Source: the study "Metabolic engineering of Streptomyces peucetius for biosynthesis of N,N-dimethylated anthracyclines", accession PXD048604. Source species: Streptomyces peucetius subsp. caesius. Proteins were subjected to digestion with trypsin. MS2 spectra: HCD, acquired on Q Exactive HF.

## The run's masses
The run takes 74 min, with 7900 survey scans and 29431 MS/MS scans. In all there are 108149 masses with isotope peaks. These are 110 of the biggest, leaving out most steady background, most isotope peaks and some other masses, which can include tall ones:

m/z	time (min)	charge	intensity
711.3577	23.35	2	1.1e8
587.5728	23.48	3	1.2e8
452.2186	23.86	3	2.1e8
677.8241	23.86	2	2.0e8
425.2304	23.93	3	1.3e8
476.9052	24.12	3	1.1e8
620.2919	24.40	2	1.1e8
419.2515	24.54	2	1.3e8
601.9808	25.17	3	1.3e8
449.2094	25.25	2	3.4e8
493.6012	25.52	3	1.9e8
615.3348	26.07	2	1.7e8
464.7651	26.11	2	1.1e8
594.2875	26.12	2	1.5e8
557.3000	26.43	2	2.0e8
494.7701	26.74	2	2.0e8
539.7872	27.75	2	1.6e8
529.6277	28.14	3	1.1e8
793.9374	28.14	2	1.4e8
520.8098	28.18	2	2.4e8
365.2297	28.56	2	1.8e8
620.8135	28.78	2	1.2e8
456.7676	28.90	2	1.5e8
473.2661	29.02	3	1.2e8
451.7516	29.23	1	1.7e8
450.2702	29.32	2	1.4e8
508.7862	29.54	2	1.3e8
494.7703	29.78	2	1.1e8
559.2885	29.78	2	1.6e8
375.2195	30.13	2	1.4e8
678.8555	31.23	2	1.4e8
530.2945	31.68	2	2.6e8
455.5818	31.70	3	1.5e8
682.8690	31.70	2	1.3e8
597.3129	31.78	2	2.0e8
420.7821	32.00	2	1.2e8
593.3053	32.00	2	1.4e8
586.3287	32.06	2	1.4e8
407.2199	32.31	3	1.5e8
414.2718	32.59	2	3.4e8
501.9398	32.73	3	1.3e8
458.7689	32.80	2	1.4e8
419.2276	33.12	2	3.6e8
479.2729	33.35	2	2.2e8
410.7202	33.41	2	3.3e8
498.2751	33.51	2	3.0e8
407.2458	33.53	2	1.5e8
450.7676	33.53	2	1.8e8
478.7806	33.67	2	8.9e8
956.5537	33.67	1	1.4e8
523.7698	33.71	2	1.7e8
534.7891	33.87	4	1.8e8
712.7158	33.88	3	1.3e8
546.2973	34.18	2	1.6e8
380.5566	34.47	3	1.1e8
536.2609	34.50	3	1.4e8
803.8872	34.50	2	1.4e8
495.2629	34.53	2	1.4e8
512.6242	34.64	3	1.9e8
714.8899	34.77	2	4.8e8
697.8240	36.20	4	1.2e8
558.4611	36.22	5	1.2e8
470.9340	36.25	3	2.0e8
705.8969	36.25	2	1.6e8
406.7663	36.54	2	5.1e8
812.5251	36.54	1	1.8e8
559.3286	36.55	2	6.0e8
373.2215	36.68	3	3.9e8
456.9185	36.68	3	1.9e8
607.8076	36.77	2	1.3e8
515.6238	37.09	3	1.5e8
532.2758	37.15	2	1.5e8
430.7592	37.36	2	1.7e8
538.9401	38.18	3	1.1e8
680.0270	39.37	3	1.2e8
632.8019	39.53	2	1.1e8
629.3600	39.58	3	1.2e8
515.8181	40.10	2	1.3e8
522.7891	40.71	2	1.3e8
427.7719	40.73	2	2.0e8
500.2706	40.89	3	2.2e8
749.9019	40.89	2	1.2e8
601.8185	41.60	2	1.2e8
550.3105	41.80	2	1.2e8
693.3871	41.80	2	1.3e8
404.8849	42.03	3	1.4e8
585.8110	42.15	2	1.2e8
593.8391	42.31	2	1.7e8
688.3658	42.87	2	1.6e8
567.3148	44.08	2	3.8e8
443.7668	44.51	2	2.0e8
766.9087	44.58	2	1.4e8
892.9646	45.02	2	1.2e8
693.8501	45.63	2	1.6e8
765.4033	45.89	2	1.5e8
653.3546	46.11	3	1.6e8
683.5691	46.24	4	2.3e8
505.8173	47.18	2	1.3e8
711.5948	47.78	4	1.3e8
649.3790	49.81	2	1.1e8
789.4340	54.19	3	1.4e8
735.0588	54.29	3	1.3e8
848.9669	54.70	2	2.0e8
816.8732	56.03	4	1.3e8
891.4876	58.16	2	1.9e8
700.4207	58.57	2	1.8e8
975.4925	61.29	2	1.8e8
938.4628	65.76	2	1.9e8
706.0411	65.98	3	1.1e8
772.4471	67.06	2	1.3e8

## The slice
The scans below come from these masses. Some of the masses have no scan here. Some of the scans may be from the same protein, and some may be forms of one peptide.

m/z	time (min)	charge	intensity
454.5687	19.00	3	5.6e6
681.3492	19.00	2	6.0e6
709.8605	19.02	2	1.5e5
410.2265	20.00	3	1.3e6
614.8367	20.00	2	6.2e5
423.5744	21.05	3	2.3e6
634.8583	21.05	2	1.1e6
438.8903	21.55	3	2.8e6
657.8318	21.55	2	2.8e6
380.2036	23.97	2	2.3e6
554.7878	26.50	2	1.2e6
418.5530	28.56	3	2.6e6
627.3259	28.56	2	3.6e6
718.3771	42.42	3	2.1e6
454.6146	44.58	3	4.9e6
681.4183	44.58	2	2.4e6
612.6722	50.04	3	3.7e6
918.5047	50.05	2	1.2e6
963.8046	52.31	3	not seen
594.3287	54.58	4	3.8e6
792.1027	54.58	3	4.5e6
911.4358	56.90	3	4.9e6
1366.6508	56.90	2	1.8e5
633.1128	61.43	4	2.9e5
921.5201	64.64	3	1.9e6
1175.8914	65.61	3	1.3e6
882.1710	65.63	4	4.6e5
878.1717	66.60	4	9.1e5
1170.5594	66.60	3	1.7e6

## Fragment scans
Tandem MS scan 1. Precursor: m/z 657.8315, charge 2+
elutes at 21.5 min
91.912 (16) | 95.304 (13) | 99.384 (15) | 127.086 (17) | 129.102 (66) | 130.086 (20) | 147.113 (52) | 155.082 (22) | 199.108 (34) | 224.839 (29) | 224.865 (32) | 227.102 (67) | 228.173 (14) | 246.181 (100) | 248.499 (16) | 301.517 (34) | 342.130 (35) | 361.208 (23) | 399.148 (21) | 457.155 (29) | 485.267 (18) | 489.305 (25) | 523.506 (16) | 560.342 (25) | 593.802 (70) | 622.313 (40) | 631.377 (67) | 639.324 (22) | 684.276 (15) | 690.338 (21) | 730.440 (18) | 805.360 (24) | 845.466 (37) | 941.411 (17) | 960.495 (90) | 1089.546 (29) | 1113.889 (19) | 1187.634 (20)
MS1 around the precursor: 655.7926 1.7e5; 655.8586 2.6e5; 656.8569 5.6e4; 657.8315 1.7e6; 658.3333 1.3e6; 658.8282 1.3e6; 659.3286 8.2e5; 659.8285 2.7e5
Sequence: AGPEDDVAAKDVK - very high, 99%
What each peak is: 147.113 y_1+, 246.181 y_2+, 361.208 y_3+, 489.305 y_4+, 560.342 y_5+, 631.377 y_6+, 730.440 y_7+, 845.466 y_8+, 960.495 y_9+, 1089.546 y_10+, 593.802 y_11++, 622.313 y_12++, 684.276 b_7+, 129.102 y_1-H2O+, 130.086 y_1-NH3+, 228.173 y_2-H2O+, 127.086 int. GP-CO, 155.082 int. GP, 199.108 int. PE-CO, 227.102 int. PE, 342.130 int. PED, 399.148 int. GPED, 457.155 int. PEDD

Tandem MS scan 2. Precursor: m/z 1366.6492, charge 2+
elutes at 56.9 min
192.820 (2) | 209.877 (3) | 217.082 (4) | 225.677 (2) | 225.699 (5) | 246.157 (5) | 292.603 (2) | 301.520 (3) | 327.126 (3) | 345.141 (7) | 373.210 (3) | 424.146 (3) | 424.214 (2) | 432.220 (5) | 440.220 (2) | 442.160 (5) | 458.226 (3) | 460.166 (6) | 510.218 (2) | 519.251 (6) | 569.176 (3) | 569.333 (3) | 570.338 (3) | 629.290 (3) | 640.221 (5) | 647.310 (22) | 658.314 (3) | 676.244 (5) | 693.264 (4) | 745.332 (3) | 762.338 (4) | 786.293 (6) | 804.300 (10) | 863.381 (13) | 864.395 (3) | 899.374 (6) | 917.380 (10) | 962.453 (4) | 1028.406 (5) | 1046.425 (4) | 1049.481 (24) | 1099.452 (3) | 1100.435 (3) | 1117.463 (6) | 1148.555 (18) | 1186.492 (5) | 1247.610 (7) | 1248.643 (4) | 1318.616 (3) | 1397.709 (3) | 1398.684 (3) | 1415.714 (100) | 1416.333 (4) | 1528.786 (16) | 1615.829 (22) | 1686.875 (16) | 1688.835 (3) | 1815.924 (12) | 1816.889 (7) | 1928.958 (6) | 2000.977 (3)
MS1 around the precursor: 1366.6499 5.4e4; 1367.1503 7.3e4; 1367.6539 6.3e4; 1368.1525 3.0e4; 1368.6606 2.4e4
Sequence: DGDTASEQLEASLPAVVSVTDQSGEAR - very high, 99%
Protein: Electron transfer flavoprotein subunit beta (OGH68_04230, A0ABY6I383)
What each peak is: 246.157 y_2+, 432.220 y_4+, 519.251 y_5+, 647.310 y_6+, 762.338 y_7+, 863.381 y_8+, 962.453 y_9+, 1049.481 y_10+, 1148.555 y_11+, 1247.610 y_12+, 1415.714 y_14+, 1528.786 y_15+, 1615.829 y_16+, 1686.875 y_17+, 1815.924 y_18+, 460.166 b_5+, 676.244 b_7+, 804.300 b_8+, 917.380 b_9+, 1046.425 b_10+, 1117.463 b_11+, 629.290 y_6-H2O+, 1397.709 y_14-H2O+, 1398.684 y_14-NH3+, 442.160 b_5-H2O+, 786.293 b_8-H2O+, 899.374 b_9-H2O+, 1028.406 b_10-H2O+, 1099.452 b_11-H2O+, 1100.435 b_11-NH3+, 1186.492 b_12-H2O+, 217.082 int. DT, 345.141 int. SEQ, 458.226 int. SEQL

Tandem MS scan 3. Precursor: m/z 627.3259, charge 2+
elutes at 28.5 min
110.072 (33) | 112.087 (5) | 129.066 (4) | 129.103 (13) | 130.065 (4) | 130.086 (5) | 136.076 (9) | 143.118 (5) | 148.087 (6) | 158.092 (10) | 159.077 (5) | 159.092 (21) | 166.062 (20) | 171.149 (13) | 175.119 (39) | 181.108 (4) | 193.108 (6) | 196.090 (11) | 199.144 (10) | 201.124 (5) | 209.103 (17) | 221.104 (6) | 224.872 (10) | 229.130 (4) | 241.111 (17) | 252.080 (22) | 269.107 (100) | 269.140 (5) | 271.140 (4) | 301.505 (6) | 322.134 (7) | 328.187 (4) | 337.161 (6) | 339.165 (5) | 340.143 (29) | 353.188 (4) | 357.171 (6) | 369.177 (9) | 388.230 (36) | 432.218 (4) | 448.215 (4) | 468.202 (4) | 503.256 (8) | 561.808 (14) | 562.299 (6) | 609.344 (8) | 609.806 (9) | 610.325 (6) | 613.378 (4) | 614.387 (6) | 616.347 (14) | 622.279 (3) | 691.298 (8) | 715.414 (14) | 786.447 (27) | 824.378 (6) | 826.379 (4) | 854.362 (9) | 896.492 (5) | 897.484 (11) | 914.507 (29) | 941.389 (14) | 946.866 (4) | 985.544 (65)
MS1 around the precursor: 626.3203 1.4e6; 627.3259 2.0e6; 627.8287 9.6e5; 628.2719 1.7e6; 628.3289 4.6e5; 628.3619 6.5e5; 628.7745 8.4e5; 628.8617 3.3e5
Sequence: MHAQAVIDAAAR - very high, 99%
Protein: IclR family transcriptional regulator NdgR (ndgR, A0ABY6IFK5)
What each peak is: 175.119 y_1+, 388.230 y_4+, 503.256 y_5+, 616.347 y_6+, 715.414 y_7+, 786.447 y_8+, 914.507 y_9+, 985.544 y_10+, 561.808 y_11++, 269.107 b_2+, 340.143 b_3+, 468.202 b_4+, 158.092 y_1-NH3+, 229.130 y_2-NH3+, 896.492 y_9-H2O+, 897.484 y_9-NH3+, 322.134 b_3-H2O+, 241.111 a_2+, 181.108 int. HA-CO, 209.103 int. HA, 271.140 int. AQA, 328.187 int. VID, 337.161 int. HAQ, 110.072 immonium H, 112.087 immonium R-NH3

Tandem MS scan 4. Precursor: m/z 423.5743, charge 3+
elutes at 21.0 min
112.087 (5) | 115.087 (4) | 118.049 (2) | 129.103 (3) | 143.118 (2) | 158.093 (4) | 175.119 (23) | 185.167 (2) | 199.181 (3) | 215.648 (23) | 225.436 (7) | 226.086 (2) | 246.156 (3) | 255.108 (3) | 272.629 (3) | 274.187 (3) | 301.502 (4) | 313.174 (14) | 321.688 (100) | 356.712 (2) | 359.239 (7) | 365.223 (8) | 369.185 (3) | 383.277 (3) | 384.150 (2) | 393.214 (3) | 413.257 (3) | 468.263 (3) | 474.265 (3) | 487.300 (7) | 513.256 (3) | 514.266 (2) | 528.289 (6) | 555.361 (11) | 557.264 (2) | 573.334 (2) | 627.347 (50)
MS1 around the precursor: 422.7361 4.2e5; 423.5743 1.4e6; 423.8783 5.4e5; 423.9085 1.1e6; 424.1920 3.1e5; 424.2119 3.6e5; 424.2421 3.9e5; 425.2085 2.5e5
Sequence: LLREDPDRVR - very high, 98%
Protein: Serine--tRNA ligase (serS, A0ABY6I898)
What each peak is: 175.119 y_1+, 274.187 y_2+, 215.648 y_3++, 321.688 y_5++, 383.277 b_3+, 627.347 b_5+, 158.093 y_1-NH3+, 528.289 y_4-NH3+, 313.174 y_5-NH3++, 513.256 y_8-NH3++, 199.181 a_2+, 514.266 int. LRED, 112.087 immonium R-NH3

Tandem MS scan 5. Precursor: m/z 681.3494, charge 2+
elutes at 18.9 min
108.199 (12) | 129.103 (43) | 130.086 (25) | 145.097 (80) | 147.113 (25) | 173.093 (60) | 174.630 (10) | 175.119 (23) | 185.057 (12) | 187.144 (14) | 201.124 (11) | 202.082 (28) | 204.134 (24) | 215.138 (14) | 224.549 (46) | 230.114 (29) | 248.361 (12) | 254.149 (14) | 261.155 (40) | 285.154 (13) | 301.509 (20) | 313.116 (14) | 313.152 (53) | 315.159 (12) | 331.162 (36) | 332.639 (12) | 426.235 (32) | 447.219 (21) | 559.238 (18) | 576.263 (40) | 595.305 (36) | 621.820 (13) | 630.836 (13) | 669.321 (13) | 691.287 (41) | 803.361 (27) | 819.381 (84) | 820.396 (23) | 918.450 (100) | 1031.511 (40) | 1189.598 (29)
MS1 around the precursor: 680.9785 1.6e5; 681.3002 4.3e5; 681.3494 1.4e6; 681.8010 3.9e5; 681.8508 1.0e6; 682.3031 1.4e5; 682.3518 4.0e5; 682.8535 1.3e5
Sequence: TAGTIVKDEGEGGK - very high, 99%
Protein: Electron transfer flavoprotein subunit beta (OGH68_04230, A0ABY6I383)
What each peak is: 147.113 y_1+, 204.134 y_2+, 261.155 y_3+, 447.219 y_5+, 576.263 y_6+, 691.287 y_7+, 819.381 y_8+, 918.450 y_9+, 1189.598 y_12+, 595.305 y_12++, 173.093 b_2+, 230.114 b_3+, 331.162 b_4+, 129.103 y_1-H2O+, 130.086 y_1-NH3+, 559.238 y_6-NH3+, 621.820 y_13-H2O++, 313.152 b_4-H2O+, 426.235 b_5-H2O+, 145.097 a_2+, 187.144 int. TI-CO, 215.138 int. TI

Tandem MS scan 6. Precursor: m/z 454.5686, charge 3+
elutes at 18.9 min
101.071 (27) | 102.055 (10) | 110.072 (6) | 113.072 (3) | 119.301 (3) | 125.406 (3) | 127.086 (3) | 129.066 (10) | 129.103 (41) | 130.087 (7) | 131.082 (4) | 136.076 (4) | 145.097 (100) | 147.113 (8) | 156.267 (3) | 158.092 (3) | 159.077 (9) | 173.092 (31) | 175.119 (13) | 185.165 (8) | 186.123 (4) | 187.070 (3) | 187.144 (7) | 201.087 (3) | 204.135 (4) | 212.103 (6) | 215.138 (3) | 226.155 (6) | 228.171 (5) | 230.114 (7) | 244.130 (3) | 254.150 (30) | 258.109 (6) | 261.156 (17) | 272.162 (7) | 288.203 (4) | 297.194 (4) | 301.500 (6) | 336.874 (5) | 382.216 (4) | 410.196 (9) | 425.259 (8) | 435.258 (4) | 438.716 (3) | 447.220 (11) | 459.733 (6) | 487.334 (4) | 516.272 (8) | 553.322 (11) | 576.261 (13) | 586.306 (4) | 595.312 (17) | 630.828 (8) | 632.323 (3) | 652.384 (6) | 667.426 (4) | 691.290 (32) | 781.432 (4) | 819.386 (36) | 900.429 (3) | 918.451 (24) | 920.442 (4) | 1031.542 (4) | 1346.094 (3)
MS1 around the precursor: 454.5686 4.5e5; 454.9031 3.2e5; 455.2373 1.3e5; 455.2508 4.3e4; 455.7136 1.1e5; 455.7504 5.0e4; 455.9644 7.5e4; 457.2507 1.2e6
Same neutral mass as scan 5, at another charge and at about the same time. Shared peaks include scan 5's y_2+, y_3+, y_5+, y_6+, y_7+, y_8+, y_9+ and y_12++.
Sequence: TAGTIVKDEGEGGK - very high, 99%
Protein: Electron transfer flavoprotein subunit beta (OGH68_04230, A0ABY6I383)
What each peak is: 147.113 y_1+, 204.135 y_2+, 261.156 y_3+, 131.082 y_3++, 447.220 y_5+, 576.261 y_6+, 691.290 y_7+, 819.386 y_8+, 410.196 y_8++, 918.451 y_9+, 459.733 y_9++, 1031.542 y_10+, 516.272 y_10++, 595.312 y_12++, 630.828 y_13++, 173.092 b_2+, 230.114 b_3+, 129.103 y_1-H2O+, 130.087 y_1-NH3+, 186.123 y_2-H2O+, 244.130 y_3-NH3+, 586.306 y_12-H2O++, 212.103 b_3-H2O+, 145.097 a_2+, 101.071 int. AG-CO, 129.066 int. AG, 159.077 int. GT, 187.070 int. EG, 187.144 int. TI-CO, 215.138 int. TI, 228.171 int. VK, 254.150 int. GTI-H2O, 272.162 int. GTI, 102.055 immonium E

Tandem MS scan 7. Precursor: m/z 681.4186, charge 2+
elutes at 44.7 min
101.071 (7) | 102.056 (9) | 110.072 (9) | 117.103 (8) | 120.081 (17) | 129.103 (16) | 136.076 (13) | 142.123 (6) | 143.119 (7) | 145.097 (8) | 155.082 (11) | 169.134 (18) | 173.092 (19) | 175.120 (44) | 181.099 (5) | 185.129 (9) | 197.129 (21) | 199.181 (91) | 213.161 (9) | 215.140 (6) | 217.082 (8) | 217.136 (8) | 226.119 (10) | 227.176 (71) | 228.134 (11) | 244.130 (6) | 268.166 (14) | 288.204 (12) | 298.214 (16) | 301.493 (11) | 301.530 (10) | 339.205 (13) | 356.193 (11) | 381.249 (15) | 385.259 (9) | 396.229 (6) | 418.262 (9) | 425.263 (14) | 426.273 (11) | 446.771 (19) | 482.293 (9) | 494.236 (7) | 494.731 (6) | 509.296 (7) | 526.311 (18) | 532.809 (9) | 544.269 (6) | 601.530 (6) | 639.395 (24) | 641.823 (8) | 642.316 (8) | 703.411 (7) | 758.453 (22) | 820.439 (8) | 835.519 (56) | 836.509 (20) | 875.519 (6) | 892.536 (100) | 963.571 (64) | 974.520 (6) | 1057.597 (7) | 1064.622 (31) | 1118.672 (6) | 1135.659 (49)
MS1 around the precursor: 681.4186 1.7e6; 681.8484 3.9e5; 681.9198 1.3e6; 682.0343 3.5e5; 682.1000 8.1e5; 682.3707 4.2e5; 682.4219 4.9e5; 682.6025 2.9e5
Sequence: LLATAGPVLTHLR - very high, 99%
Protein: IclR family transcriptional regulator NdgR (ndgR, A0ABY6IFK5)
What each peak is: 175.120 y_1+, 288.204 y_2+, 425.263 y_3+, 526.311 y_4+, 639.395 y_5+, 835.519 y_7+, 418.262 y_7++, 892.536 y_8+, 446.771 y_8++, 963.571 y_9+, 482.293 y_9++, 1064.622 y_10+, 1135.659 y_11+, 227.176 b_2+, 298.214 b_3+, 875.519 y_8-NH3+, 381.249 b_4-H2O+, 199.181 a_2+, 145.097 int. AT-CO, 155.082 int. GP, 169.134 int. PV-CO, 173.092 int. AT, 185.129 int. LA, 197.129 int. PV, 213.161 int. VL, 215.140 int. LT, 226.119 int. AGP, 244.130 int. ATA, 110.072 immonium H

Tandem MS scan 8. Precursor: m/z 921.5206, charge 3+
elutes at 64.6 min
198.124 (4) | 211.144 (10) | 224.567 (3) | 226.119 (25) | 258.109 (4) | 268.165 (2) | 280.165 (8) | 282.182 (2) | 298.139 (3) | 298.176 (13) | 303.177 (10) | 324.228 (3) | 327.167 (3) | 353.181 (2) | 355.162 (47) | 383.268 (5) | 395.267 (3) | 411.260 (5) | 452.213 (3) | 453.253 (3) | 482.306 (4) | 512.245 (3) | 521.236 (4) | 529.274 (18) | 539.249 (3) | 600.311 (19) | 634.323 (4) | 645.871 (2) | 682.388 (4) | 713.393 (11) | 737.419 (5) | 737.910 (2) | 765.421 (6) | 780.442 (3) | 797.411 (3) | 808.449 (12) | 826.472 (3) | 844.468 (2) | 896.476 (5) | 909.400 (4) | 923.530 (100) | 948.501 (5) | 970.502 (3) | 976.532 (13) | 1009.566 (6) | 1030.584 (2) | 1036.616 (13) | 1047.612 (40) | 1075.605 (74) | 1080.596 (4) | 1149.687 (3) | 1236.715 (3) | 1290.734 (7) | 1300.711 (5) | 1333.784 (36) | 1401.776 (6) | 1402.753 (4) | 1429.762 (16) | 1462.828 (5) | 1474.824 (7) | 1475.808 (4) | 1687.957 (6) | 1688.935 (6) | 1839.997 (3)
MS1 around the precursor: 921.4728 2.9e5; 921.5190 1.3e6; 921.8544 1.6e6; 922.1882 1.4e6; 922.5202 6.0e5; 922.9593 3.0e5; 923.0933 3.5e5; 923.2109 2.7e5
Sequence: RPWPTVAPAVPQEPSLLPLIAPEQR - very high, 99%
What each peak is: 303.177 y_2+, 529.274 y_4+, 600.311 y_5+, 713.393 y_6+, 826.472 y_7+, 923.530 y_8+, 1036.616 y_9+, 1149.687 y_10+, 1236.715 y_11+, 1333.784 y_12+, 1462.828 y_13+, 1687.957 y_15+, 844.468 y_15++, 737.419 b_6+, 808.449 b_7+, 453.253 b_8++, 976.532 b_9+, 1075.605 b_10+, 1300.711 b_12+, 1429.762 b_13+, 1839.997 b_17+, 512.245 y_4-NH3+, 1047.612 a_10+, 198.124 int. PQ-CO, 211.144 int. LP, 226.119 int. PQ, 258.109 int. QE, 268.165 int. VAP, 280.165 int. PTV-H2O, 282.182 int. IAP, 298.139 int. APE, 298.176 int. PTV, 324.228 int. LLP, 355.162 int. PQE, 395.267 int. PLIA, 411.260 int. PSLL, 452.213 int. PQEP, 539.249 int. PQEPS

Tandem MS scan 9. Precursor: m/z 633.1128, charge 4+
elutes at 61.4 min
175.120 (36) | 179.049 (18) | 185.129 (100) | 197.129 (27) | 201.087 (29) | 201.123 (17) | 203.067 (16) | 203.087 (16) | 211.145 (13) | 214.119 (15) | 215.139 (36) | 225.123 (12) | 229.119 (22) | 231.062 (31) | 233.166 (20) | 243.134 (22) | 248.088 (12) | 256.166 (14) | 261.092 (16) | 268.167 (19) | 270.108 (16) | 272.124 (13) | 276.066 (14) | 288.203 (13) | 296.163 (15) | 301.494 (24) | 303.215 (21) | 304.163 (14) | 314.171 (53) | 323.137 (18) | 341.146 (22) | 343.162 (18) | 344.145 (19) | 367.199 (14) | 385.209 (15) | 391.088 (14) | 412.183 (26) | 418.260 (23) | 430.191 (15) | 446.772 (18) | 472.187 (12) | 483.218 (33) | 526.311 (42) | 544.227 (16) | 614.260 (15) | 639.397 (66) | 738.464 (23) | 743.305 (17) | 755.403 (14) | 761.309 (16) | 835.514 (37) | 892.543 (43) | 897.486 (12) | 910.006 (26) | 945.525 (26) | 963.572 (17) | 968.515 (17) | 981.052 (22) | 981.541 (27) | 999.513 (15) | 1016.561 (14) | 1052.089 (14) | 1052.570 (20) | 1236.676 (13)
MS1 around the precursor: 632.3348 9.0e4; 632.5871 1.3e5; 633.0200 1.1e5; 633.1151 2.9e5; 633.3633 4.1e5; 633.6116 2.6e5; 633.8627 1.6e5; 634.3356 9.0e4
Relative to scan 7, the neutral mass is about 1167.60 Da heavier. The peaks in common include scan 7's y_2+, y_4+, y_5+, y_7+, y_7++, y_8+, y_8++ and y_9+.
Sequence: LAELAAAAGEDRLLATAGPVLTHLR - very high, 99%
Protein: IclR family transcriptional regulator NdgR (ndgR, A0ABY6IFK5)
What each peak is: 175.120 y_1+, 288.203 y_2+, 526.311 y_4+, 639.397 y_5+, 738.464 y_6+, 835.514 y_7+, 418.260 y_7++, 892.543 y_8+, 446.772 y_8++, 963.572 y_9+, 910.006 y_17++, 945.525 y_18++, 981.052 y_19++, 1016.561 y_20++, 1052.089 y_21++, 185.129 b_2+, 314.171 b_3+, 296.163 b_3-H2O+, 197.129 int. PV, 201.087 int. AE, 214.119 int. AAA, 215.139 int. LT, 225.123 int. EL-H2O, 243.134 int. EL, 256.166 int. LAA, 385.209 int. AELA

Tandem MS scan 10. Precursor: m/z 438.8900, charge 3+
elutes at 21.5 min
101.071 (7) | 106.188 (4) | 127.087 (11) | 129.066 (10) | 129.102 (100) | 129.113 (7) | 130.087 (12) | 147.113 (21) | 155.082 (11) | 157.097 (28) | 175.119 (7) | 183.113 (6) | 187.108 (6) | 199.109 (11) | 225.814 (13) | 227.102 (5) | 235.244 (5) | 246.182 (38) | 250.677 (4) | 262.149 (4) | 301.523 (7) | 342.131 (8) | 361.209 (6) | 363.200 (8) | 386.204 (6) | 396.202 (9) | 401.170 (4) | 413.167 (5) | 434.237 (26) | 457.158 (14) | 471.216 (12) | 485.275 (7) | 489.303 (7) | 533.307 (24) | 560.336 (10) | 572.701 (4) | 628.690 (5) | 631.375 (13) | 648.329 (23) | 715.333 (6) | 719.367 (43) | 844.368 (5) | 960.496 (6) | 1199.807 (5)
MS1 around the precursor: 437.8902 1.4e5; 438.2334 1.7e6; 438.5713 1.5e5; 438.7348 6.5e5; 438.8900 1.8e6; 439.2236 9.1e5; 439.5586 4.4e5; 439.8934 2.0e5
The same neutral mass as scan 1, at another charge and at about the same time. Shared peaks include scan 1's y_1+, y_2+, y_3+, y_4+, y_5+, y_6+ and y_9+.
Sequence: AGPEDDVAAKDVK - very high, 99%
What each peak is: 147.113 y_1+, 246.182 y_2+, 361.209 y_3+, 489.303 y_4+, 560.336 y_5+, 631.375 y_6+, 960.496 y_9+, 396.202 y_11+++, 129.066 b_2+, 129.102 y_1-H2O+, 130.087 y_1-NH3+, 101.071 a_2+, 342.131 int. PED, 386.204 int. AAKD, 401.170 int. DDVA, 457.158 int. PEDD
Looks chimeric with: GVADVATSR (2+), giving 157.097 b_2+, 175.119 y_1+, 262.149 y_2+, 363.200 y_3+, 434.237 y_4+, 533.307 y_5+, 648.329 y_6+, 719.367 y_7+

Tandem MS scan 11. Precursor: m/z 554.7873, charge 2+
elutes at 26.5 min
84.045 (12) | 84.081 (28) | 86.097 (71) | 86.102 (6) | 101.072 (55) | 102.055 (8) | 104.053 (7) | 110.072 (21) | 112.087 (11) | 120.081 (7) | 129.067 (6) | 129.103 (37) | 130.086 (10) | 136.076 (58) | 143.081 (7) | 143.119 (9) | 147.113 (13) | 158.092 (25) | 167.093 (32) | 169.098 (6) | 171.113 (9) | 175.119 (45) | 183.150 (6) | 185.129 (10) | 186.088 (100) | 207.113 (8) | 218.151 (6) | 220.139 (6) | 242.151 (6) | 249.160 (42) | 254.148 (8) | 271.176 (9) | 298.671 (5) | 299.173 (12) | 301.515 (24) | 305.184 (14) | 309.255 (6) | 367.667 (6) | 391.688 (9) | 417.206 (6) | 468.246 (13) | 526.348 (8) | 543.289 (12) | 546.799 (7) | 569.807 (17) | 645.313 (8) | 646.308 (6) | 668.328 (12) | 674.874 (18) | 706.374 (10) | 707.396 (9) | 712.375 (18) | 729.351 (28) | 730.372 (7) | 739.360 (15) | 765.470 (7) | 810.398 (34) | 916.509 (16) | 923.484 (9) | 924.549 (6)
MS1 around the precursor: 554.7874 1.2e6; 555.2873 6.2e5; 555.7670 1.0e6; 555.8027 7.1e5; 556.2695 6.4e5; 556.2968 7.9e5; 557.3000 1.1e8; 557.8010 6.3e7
Sequence: no peptide assigned

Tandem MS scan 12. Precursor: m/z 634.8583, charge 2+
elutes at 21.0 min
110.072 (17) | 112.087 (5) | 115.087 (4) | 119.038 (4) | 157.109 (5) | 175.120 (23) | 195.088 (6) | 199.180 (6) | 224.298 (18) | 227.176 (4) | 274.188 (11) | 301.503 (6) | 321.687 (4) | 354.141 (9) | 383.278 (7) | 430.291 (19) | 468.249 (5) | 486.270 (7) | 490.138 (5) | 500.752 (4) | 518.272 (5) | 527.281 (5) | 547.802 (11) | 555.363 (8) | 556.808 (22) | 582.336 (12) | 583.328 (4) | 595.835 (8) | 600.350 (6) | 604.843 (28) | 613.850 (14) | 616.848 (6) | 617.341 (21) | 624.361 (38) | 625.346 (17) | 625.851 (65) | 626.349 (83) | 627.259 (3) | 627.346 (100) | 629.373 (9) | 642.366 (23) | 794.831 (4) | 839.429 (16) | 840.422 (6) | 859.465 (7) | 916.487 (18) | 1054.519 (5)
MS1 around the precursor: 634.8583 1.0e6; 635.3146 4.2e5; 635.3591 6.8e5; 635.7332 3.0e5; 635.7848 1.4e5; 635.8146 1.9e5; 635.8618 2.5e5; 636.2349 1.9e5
The same neutral mass as scan 4, in a different charge state and at about the same time. The peaks in common include that scan's b_3+, b_5+, y_1+, y_2+ and y_5++.
Sequence: LLREDPDRVR - very high, 99%
Protein: Serine--tRNA ligase (serS, A0ABY6I898)
What each peak is: 175.120 y_1+, 274.188 y_2+, 430.291 y_3+, 642.366 y_5+, 321.687 y_5++, 227.176 b_2+, 383.278 b_3+, 627.346 b_5+, 839.429 b_7+, 547.802 b_9++, 157.109 y_1-H2O+, 624.361 y_5-H2O+, 625.346 y_5-NH3+, 199.180 a_2+, 625.851 precursor-H2O++, 626.349 precursor-NH3++, 112.087 immonium R-NH3
Looks chimeric with: TDHGTEAAGALAR (2+), giving 354.141 b_3+, 629.373 y_7+, 859.465 y_9+, 916.487 y_10+

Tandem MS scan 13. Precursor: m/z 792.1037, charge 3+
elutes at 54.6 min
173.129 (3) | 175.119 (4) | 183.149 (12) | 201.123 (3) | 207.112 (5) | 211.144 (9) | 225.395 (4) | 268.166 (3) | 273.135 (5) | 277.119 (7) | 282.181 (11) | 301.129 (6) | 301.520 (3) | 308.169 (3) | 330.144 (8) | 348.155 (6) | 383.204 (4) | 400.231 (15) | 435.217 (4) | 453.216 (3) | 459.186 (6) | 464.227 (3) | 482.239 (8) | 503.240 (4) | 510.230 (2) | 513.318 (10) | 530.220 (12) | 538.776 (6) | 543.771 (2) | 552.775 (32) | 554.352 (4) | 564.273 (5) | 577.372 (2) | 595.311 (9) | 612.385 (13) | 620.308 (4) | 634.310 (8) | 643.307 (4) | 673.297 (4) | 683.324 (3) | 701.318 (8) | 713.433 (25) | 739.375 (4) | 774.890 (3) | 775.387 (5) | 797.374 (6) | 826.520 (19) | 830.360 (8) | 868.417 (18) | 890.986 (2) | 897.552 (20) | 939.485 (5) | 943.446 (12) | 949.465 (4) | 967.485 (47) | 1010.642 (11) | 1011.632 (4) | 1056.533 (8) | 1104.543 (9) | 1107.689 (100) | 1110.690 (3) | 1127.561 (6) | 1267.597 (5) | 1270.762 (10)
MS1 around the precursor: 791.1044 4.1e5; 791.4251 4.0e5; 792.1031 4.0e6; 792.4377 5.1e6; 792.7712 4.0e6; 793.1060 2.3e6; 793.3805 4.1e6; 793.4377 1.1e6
Sequence: VTGSHISDAVHYPLALTVLPGAR - very high, 99%
What each peak is: 175.119 y_1+, 400.231 y_4+, 513.318 y_5+, 612.385 y_6+, 713.433 y_7+, 826.520 y_8+, 897.552 y_9+, 1010.642 y_10+, 1107.689 y_11+, 554.352 y_11++, 1270.762 y_12+, 201.123 b_2+, 482.239 b_5+, 595.311 b_6+, 797.374 b_8+, 868.417 b_9+, 967.485 b_10+, 1104.543 b_11+, 552.775 b_11++, 1267.597 b_12+, 634.310 b_12++, 739.375 b_14++, 774.890 b_15++, 383.204 y_4-NH3+, 464.227 b_5-H2O+, 949.465 b_10-H2O+, 543.771 b_11-H2O++, 173.129 a_2+, 939.485 a_10+, 183.149 int. PL-CO, 211.144 int. PL, 268.166 int. LPG, 273.135 int. HY-CO, 282.181 int. PLA, 301.129 int. HY, 308.169 int. AVH, 775.387 b_15++ iso1

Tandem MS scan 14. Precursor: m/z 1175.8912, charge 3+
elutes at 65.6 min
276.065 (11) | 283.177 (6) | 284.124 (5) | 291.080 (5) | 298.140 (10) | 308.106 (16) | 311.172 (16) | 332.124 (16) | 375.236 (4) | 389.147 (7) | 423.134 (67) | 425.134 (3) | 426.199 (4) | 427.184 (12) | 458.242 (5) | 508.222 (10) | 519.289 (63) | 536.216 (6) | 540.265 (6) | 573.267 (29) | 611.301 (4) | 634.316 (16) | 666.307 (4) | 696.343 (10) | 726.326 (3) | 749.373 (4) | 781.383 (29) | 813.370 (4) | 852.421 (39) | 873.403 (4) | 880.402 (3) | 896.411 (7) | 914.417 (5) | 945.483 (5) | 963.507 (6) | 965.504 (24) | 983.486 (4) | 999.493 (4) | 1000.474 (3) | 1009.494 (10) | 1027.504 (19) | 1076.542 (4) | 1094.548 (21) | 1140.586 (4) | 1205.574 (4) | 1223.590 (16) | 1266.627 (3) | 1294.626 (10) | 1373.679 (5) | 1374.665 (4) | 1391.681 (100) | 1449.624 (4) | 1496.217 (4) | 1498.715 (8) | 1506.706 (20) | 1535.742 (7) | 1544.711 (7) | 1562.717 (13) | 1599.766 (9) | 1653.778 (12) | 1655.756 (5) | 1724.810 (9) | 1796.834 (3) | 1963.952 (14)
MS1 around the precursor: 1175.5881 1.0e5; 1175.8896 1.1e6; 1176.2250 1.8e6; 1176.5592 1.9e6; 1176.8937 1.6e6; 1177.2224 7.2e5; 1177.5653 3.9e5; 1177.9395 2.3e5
Sequence: FC[Carbamidomethyl]DLPGVM[Oxidation]QHFTIPAAAFDPAEELAFDGSSIR - very high, 98%
What each peak is: 375.236 y_3+, 519.289 y_5+, 634.316 y_6+, 781.383 y_7+, 852.421 y_8+, 965.504 y_9+, 1094.548 y_10+, 1223.590 y_11+, 1294.626 y_12+, 1391.681 y_13+, 696.343 y_13++, 1506.706 y_14+, 1653.778 y_15+, 1724.810 y_16+, 1963.952 y_19+, 308.106 b_2+, 423.134 b_3+, 536.216 b_4+, 1449.624 b_12+, 1562.717 b_13+, 1076.542 y_10-H2O+, 1205.574 y_11-H2O+, 1373.679 y_13-H2O+, 1374.665 y_13-NH3+, 1498.715 b_13-CH4SO+, 1544.711 b_13-H2O+, 508.222 a_4+, 276.065 int. C[Carbamidomethyl]D, 284.124 int. DPA, 298.140 int. PAE, 311.172 int. PAAA, 389.147 int. C[Carbamidomethyl]DL, 427.184 int. PAEE, 458.242 int. PAAAF, 540.265 int. PAEEL, 573.267 int. PAAAFD, 611.301 int. PAEELA, 666.307 int. PGVM[Oxidation]QH

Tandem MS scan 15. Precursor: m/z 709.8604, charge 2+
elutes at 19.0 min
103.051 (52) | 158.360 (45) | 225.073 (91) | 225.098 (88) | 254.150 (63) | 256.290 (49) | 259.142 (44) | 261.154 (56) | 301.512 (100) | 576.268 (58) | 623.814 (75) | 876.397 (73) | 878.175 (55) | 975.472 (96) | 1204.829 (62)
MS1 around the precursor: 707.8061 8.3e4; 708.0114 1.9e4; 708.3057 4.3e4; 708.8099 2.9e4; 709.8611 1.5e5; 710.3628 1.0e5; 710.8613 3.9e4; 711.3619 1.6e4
Sequence: TAGTIVK[Carbamidomethyl]DEGEGGK - very low, 30% / TAGTIVKD[Carbamidomethyl]EGEGGK - very low, 5%
Protein: Electron transfer flavoprotein subunit beta (OGH68_04230, A0ABY6I383), if the peptide is right
What each peak is, assuming the first: 261.154 y_3+, 576.268 y_6+, 876.397 y_8+, 975.472 y_9+, 623.814 y_12++

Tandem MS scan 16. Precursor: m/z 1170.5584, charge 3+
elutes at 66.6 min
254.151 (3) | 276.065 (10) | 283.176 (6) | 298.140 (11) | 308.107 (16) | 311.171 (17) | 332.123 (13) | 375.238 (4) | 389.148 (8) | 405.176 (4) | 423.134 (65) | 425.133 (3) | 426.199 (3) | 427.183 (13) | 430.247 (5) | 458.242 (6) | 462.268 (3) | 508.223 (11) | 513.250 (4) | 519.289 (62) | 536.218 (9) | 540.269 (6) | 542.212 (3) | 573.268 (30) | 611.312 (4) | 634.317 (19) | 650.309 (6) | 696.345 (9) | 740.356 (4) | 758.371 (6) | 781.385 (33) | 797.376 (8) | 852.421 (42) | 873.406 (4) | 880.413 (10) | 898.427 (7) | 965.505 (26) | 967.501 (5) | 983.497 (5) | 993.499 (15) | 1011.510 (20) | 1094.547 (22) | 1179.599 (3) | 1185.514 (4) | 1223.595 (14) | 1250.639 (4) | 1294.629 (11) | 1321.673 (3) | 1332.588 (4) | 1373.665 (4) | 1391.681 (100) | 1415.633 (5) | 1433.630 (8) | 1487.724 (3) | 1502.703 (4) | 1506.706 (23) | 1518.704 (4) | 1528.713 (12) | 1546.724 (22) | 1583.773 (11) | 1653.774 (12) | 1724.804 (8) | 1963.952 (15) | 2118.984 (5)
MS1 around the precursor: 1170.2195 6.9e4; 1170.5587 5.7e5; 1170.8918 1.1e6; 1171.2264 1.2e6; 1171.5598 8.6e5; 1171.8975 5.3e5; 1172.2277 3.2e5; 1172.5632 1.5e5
Against scan 14, this peptide measures about 16.00 Da lighter. The peaks in common include scan 14's y_11+, y_12+, y_13+, y_13++, y_14+, y_15+, y_16+ and y_19+. Moved by the same mass: scan 14's b_12+ to 1433.630, b_13+ to 1546.724.
Sequence: FC[Carbamidomethyl]DLPGVMQHFTIPAAAFDPAEELAFDGSSIR - very high, 99%
What each peak is: 375.238 y_3+, 462.268 y_4+, 519.289 y_5+, 634.317 y_6+, 781.385 y_7+, 852.421 y_8+, 965.505 y_9+, 1094.547 y_10+, 1223.595 y_11+, 1294.629 y_12+, 1391.681 y_13+, 696.345 y_13++, 1506.706 y_14+, 1653.774 y_15+, 1724.804 y_16+, 898.427 y_17++, 1963.952 y_19+, 1487.724 y_28++, 308.107 b_2+, 423.134 b_3+, 536.218 b_4+, 1185.514 b_10+, 1332.588 b_11+, 1433.630 b_12+, 1546.724 b_13+, 2118.984 b_19+, 1373.665 y_13-H2O+, 1415.633 b_12-H2O+, 1528.713 b_13-H2O+, 508.223 a_4+, 254.151 int. PGV, 276.065 int. C[Carbamidomethyl]D, 298.140 int. PAE, 311.171 int. PAAA, 389.148 int. C[Carbamidomethyl]DL, 405.176 int. AAFD, 427.183 int. PAEE, 458.242 int. PAAAF, 513.250 int. PGVMQ, 540.269 int. PAEEL, 573.268 int. PAAAFD, 650.309 int. PGVMQH

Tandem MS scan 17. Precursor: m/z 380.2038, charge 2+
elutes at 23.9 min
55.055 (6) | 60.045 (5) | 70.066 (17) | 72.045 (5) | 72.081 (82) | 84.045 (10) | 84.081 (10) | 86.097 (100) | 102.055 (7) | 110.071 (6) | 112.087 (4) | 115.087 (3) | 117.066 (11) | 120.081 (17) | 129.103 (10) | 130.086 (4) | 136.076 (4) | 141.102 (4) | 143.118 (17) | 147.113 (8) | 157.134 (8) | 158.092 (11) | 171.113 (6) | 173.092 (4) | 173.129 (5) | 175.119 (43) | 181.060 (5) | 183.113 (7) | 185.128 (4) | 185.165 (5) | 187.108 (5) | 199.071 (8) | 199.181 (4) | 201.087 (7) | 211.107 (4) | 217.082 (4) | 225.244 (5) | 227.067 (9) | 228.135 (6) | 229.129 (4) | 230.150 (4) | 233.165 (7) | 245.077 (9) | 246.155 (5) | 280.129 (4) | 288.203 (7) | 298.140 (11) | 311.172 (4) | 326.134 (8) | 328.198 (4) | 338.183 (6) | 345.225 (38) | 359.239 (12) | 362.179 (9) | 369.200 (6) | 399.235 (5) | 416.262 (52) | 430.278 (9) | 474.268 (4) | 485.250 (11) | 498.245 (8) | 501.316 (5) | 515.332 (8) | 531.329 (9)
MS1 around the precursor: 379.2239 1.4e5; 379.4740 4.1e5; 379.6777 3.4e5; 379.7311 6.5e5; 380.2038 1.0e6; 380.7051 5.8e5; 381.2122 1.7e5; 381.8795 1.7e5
Sequence: EDVAGLR - high, 85%
What each peak is: 175.119 y_1+, 288.203 y_2+, 345.225 y_3+, 416.262 y_4+, 515.332 y_5+, 245.077 b_2+, 158.092 y_1-NH3+, 328.198 y_3-NH3+, 399.235 y_4-NH3+, 227.067 b_2-H2O+, 326.134 b_3-H2O+, 102.055 a_1+, 217.082 a_2+, 143.118 int. VA-CO, 171.113 int. VA, 228.135 int. VAG, 72.081 immonium V, 84.045 immonium E-H2O, 86.097 immonium L/I, 112.087 immonium R-NH3

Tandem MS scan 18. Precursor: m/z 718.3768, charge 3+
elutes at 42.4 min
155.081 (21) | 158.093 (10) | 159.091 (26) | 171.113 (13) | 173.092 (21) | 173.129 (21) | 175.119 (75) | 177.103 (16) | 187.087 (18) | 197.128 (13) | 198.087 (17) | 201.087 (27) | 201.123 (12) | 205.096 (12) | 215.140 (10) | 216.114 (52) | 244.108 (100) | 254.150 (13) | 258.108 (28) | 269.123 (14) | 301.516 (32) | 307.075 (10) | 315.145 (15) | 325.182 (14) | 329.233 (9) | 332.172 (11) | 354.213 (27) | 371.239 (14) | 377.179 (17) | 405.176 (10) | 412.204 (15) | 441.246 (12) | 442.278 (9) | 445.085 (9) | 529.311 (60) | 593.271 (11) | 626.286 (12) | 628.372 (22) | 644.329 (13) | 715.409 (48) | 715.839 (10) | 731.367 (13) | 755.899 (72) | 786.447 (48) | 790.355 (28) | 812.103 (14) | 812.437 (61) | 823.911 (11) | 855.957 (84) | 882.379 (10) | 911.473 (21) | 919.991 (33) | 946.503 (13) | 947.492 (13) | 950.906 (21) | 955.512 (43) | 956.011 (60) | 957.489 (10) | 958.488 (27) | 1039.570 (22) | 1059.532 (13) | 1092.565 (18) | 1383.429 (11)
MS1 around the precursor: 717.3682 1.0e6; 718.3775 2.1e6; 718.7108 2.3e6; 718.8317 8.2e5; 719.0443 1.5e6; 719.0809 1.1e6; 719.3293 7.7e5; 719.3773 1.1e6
Sequence: GWAQSIGEREPGVASVSAPVR - very high, 99%
Protein: IclR family transcriptional regulator NdgR (ndgR, A0ABY6IFK5)
What each peak is: 175.119 y_1+, 371.239 y_3+, 442.278 y_4+, 529.311 y_5+, 628.372 y_6+, 715.409 y_7+, 786.447 y_8+, 755.899 y_15++, 812.437 y_16++, 855.957 y_17++, 919.991 y_18++, 955.512 y_19++, 244.108 b_2+, 315.145 b_3+, 158.093 y_1-NH3+, 354.213 y_3-NH3+, 911.473 y_18-NH3++, 946.503 y_19-H2O++, 626.286 b_6-NH3+, 216.114 a_2+, 155.081 int. PG, 171.113 int. IG, 173.129 int. SI-CO, 197.128 int. PV, 201.123 int. SI, 254.150 int. PGV, 159.091 immonium W, 956.011 y_19++ iso1

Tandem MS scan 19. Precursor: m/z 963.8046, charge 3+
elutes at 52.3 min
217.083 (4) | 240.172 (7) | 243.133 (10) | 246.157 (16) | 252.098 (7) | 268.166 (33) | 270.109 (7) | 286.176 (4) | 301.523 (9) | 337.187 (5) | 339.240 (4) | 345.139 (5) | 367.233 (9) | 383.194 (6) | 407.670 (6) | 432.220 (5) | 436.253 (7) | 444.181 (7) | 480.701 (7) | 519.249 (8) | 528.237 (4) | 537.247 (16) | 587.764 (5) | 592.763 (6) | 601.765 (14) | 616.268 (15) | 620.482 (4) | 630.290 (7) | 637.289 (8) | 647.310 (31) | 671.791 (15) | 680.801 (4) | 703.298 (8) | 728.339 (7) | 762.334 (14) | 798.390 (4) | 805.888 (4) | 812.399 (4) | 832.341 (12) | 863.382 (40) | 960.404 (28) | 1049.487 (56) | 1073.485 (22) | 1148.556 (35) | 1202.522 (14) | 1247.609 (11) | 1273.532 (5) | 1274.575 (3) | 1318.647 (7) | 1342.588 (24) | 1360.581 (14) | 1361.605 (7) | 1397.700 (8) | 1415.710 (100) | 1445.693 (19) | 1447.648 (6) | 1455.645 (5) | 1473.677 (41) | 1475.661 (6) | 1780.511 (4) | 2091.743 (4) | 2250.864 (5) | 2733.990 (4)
Sequence: RDGDTASEQLEASLPAVVSVTDQSGEAR via the M+1 peak - very high, 99%
Protein: Electron transfer flavoprotein subunit beta (OGH68_04230, A0ABY6I383)
What each peak is: 246.157 y_2+, 432.220 y_4+, 519.249 y_5+, 647.310 y_6+, 762.334 y_7+, 863.382 y_8+, 1049.487 y_10+, 1148.556 y_11+, 1247.609 y_12+, 1318.647 y_13+, 1415.710 y_14+, 444.181 b_4+, 616.268 b_6+, 703.298 b_7+, 832.341 b_8+, 960.404 b_9+, 480.701 b_9++, 1073.485 b_10+, 537.247 b_10++, 1202.522 b_11+, 601.765 b_11++, 637.289 b_12++, 1360.581 b_13+, 680.801 b_13++, 1473.677 b_14+, 630.290 y_6-NH3+, 1397.700 y_14-H2O+, 407.670 b_8-H2O++, 528.237 b_10-H2O++, 592.763 b_11-H2O++, 1342.588 b_13-H2O+, 671.791 b_13-H2O++, 1455.645 b_14-H2O+, 728.339 b_14-H2O++, 217.083 int. DT, 243.133 int. LE, 268.166 int. PAV, 286.176 int. VVS, 345.139 int. SEQ, 367.233 int. PAVV

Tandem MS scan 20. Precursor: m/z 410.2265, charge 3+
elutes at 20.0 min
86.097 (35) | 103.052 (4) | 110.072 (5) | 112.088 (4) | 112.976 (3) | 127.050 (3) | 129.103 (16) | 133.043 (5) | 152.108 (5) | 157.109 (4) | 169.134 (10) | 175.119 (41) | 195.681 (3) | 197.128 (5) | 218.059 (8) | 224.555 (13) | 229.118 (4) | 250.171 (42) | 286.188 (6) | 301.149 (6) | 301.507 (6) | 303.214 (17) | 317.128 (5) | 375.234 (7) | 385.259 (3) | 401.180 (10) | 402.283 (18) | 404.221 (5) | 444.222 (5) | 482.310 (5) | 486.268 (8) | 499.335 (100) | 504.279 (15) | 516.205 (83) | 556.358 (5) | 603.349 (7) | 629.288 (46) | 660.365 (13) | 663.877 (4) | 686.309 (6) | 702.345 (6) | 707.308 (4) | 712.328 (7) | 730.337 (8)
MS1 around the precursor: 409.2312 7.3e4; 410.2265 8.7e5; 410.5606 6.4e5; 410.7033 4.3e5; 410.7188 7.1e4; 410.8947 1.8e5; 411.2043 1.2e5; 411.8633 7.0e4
Sequence: DREDLTPVKR - very high, 99%
What each peak is: 175.119 y_1+, 303.214 y_2+, 152.108 y_2++, 402.283 y_3+, 499.335 y_4+, 250.171 y_4++, 401.180 b_3+, 516.205 b_4+, 629.288 b_5+, 730.337 b_6+, 157.109 y_1-H2O+, 286.188 y_2-NH3+, 385.259 y_3-NH3+, 482.310 y_4-NH3+, 712.328 b_6-H2O+, 702.345 a_6+, 404.221 precursor-H2O+++, 169.134 int. PV-CO, 197.128 int. PV, 229.118 int. DL, 86.097 immonium L/I, 112.088 immonium R-NH3
Looks chimeric with: C[Carbamidomethyl]GVEVTR (2+), giving 218.059 b_2+, 317.128 b_3+, 375.234 y_3+, 504.279 y_4+, 603.349 y_5+, 660.365 y_6+

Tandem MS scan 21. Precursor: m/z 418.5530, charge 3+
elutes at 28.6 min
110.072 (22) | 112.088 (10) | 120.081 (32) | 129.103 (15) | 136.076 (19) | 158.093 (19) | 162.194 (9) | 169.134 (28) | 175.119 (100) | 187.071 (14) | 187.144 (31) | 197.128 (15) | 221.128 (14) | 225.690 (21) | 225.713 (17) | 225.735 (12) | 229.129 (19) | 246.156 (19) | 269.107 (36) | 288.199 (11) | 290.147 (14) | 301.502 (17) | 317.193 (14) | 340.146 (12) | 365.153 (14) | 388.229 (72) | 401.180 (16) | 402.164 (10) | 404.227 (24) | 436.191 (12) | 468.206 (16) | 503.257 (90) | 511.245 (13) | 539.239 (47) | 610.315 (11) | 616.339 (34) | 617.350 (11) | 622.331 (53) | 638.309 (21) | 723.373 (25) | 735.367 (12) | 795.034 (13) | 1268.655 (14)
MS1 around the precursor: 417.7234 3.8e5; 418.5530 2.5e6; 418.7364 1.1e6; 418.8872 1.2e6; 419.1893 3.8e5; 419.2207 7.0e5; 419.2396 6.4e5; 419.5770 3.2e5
The same neutral mass as scan 3, at another charge and at about the same time. Recurring here: scan 3's b_2+, b_3+, b_4+, y_1+, y_4+, y_5+ and y_6+.
Sequence: MHAQAVIDAAAR - very high, 99%
Protein: IclR family transcriptional regulator NdgR (ndgR, A0ABY6IFK5)
What each peak is: 175.119 y_1+, 246.156 y_2+, 317.193 y_3+, 388.229 y_4+, 503.257 y_5+, 616.339 y_6+, 269.107 b_2+, 340.146 b_3+, 468.206 b_4+, 539.239 b_5+, 638.309 b_6+, 158.093 y_1-NH3+, 229.129 y_2-NH3+, 511.245 a_5+, 610.315 a_6+, 187.071 int. DA, 110.072 immonium H, 112.088 immonium R-NH3

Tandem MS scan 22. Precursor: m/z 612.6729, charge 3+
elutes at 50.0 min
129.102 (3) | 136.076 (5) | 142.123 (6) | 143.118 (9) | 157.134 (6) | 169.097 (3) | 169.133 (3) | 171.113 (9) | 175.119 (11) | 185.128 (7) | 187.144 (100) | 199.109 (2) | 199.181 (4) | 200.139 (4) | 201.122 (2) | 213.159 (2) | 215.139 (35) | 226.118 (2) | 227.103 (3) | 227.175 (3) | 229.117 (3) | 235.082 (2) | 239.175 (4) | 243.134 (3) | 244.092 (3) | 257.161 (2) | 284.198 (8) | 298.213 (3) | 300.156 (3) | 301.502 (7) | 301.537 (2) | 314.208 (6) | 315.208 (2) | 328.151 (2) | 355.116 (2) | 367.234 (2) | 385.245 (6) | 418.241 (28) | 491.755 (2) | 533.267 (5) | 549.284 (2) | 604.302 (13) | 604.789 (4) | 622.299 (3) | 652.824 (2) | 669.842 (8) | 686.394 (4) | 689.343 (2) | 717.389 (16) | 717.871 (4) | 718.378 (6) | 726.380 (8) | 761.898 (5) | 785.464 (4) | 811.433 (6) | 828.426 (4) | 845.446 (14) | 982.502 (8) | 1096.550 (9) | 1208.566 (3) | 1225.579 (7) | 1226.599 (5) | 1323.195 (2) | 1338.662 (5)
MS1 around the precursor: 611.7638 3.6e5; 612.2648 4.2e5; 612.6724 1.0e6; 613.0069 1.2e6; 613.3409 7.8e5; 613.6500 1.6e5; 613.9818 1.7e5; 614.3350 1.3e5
Sequence: TIVAILENHQLADGSVR - very high, 99%
Protein: Serine--tRNA ligase (serS, A0ABY6I898)
What each peak is: 175.119 y_1+, 418.241 y_4+, 533.267 y_5+, 604.302 y_6+, 717.389 y_7+, 845.446 y_8+, 982.502 y_9+, 491.755 y_9++, 1096.550 y_10+, 1225.579 y_11+, 1338.662 y_12+, 669.842 y_12++, 726.380 y_13++, 761.898 y_14++, 811.433 y_15++, 215.139 b_2+, 314.208 b_3+, 385.245 b_4+, 257.161 y_2-NH3+, 828.426 y_8-NH3+, 1208.566 y_11-NH3+, 604.789 y_11-NH3++, 717.871 y_13-NH3++, 367.234 b_4-H2O+, 187.144 a_2+, 143.118 int. VA-CO, 157.134 int. AI-CO, 171.113 int. VA, 185.128 int. AI, 199.181 int. IL-CO, 213.159 int. IV, 227.175 int. IL, 243.134 int. LE, 244.092 int. EN, 284.198 int. IVA, 298.213 int. AIL, 300.156 int. LAD, 718.378 y_13-NH3++ iso1

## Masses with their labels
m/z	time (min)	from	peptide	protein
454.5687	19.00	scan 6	TAGTIVKDEGEGGK	Electron transfer flavoprotein subunit beta (A0ABY6I383)
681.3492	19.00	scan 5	TAGTIVKDEGEGGK	Electron transfer flavoprotein subunit beta (A0ABY6I383)
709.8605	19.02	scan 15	TAGTIVK[Carbamidomethyl]DEGEGGK (only a guess)	Electron transfer flavoprotein subunit beta (A0ABY6I383), if the peptide is right
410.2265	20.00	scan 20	DREDLTPVKR	-
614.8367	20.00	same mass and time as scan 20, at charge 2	DREDLTPVKR	-
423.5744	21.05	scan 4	LLREDPDRVR	serS
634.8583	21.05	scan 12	LLREDPDRVR	serS
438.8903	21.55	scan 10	AGPEDDVAAKDVK	-
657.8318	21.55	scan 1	AGPEDDVAAKDVK	-
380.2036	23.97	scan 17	EDVAGLR	-
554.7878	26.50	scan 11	unknown	-
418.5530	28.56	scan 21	MHAQAVIDAAAR	ndgR
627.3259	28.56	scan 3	MHAQAVIDAAAR	ndgR
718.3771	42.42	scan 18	GWAQSIGEREPGVASVSAPVR	ndgR
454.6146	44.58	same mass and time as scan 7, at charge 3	LLATAGPVLTHLR	ndgR
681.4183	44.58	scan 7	LLATAGPVLTHLR	ndgR
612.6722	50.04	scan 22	TIVAILENHQLADGSVR	serS
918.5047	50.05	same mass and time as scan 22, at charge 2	TIVAILENHQLADGSVR	serS
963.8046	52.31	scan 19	RDGDTASEQLEASLPAVVSVTDQSGEAR via the M+1 peak	Electron transfer flavoprotein subunit beta (A0ABY6I383)
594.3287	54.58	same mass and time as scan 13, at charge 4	VTGSHISDAVHYPLALTVLPGAR	-
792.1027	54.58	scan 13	VTGSHISDAVHYPLALTVLPGAR	-
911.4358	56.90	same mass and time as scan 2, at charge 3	DGDTASEQLEASLPAVVSVTDQSGEAR	Electron transfer flavoprotein subunit beta (A0ABY6I383)
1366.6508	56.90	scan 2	DGDTASEQLEASLPAVVSVTDQSGEAR	Electron transfer flavoprotein subunit beta (A0ABY6I383)
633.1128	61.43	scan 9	LAELAAAAGEDRLLATAGPVLTHLR	ndgR
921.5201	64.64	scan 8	RPWPTVAPAVPQEPSLLPLIAPEQR	-
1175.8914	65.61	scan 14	FC[Carbamidomethyl]DLPGVM[Oxidation]QHFTIPAAAFDPAEELAFDGSSIR	-
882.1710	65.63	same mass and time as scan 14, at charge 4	FC[Carbamidomethyl]DLPGVM[Oxidation]QHFTIPAAAFDPAEELAFDGSSIR	-
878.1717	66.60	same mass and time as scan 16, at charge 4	FC[Carbamidomethyl]DLPGVMQHFTIPAAAFDPAEELAFDGSSIR	-
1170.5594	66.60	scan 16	FC[Carbamidomethyl]DLPGVMQHFTIPAAAFDPAEELAFDGSSIR	-

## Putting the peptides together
- Scans 2, 5, 6 and 19: 3 peptides of Electron transfer flavoprotein subunit beta (OGH68_04230, A0ABY6I383). These scans cover residues 160-187 and 236-249 of its 261 residues. Scan 15 may belong here too.
- Scans 3, 7, 9, 18 and 21: 4 peptides of IclR family transcriptional regulator NdgR (ndgR, A0ABY6IFK5). These scans cover residues 68-92, 172-192 and 218-229 of its 238 residues.
- Scans 4, 12 and 22: 2 peptides of Serine--tRNA ligase (serS, A0ABY6I898). These scans cover residues 6-15 and 389-405 of its 425 residues.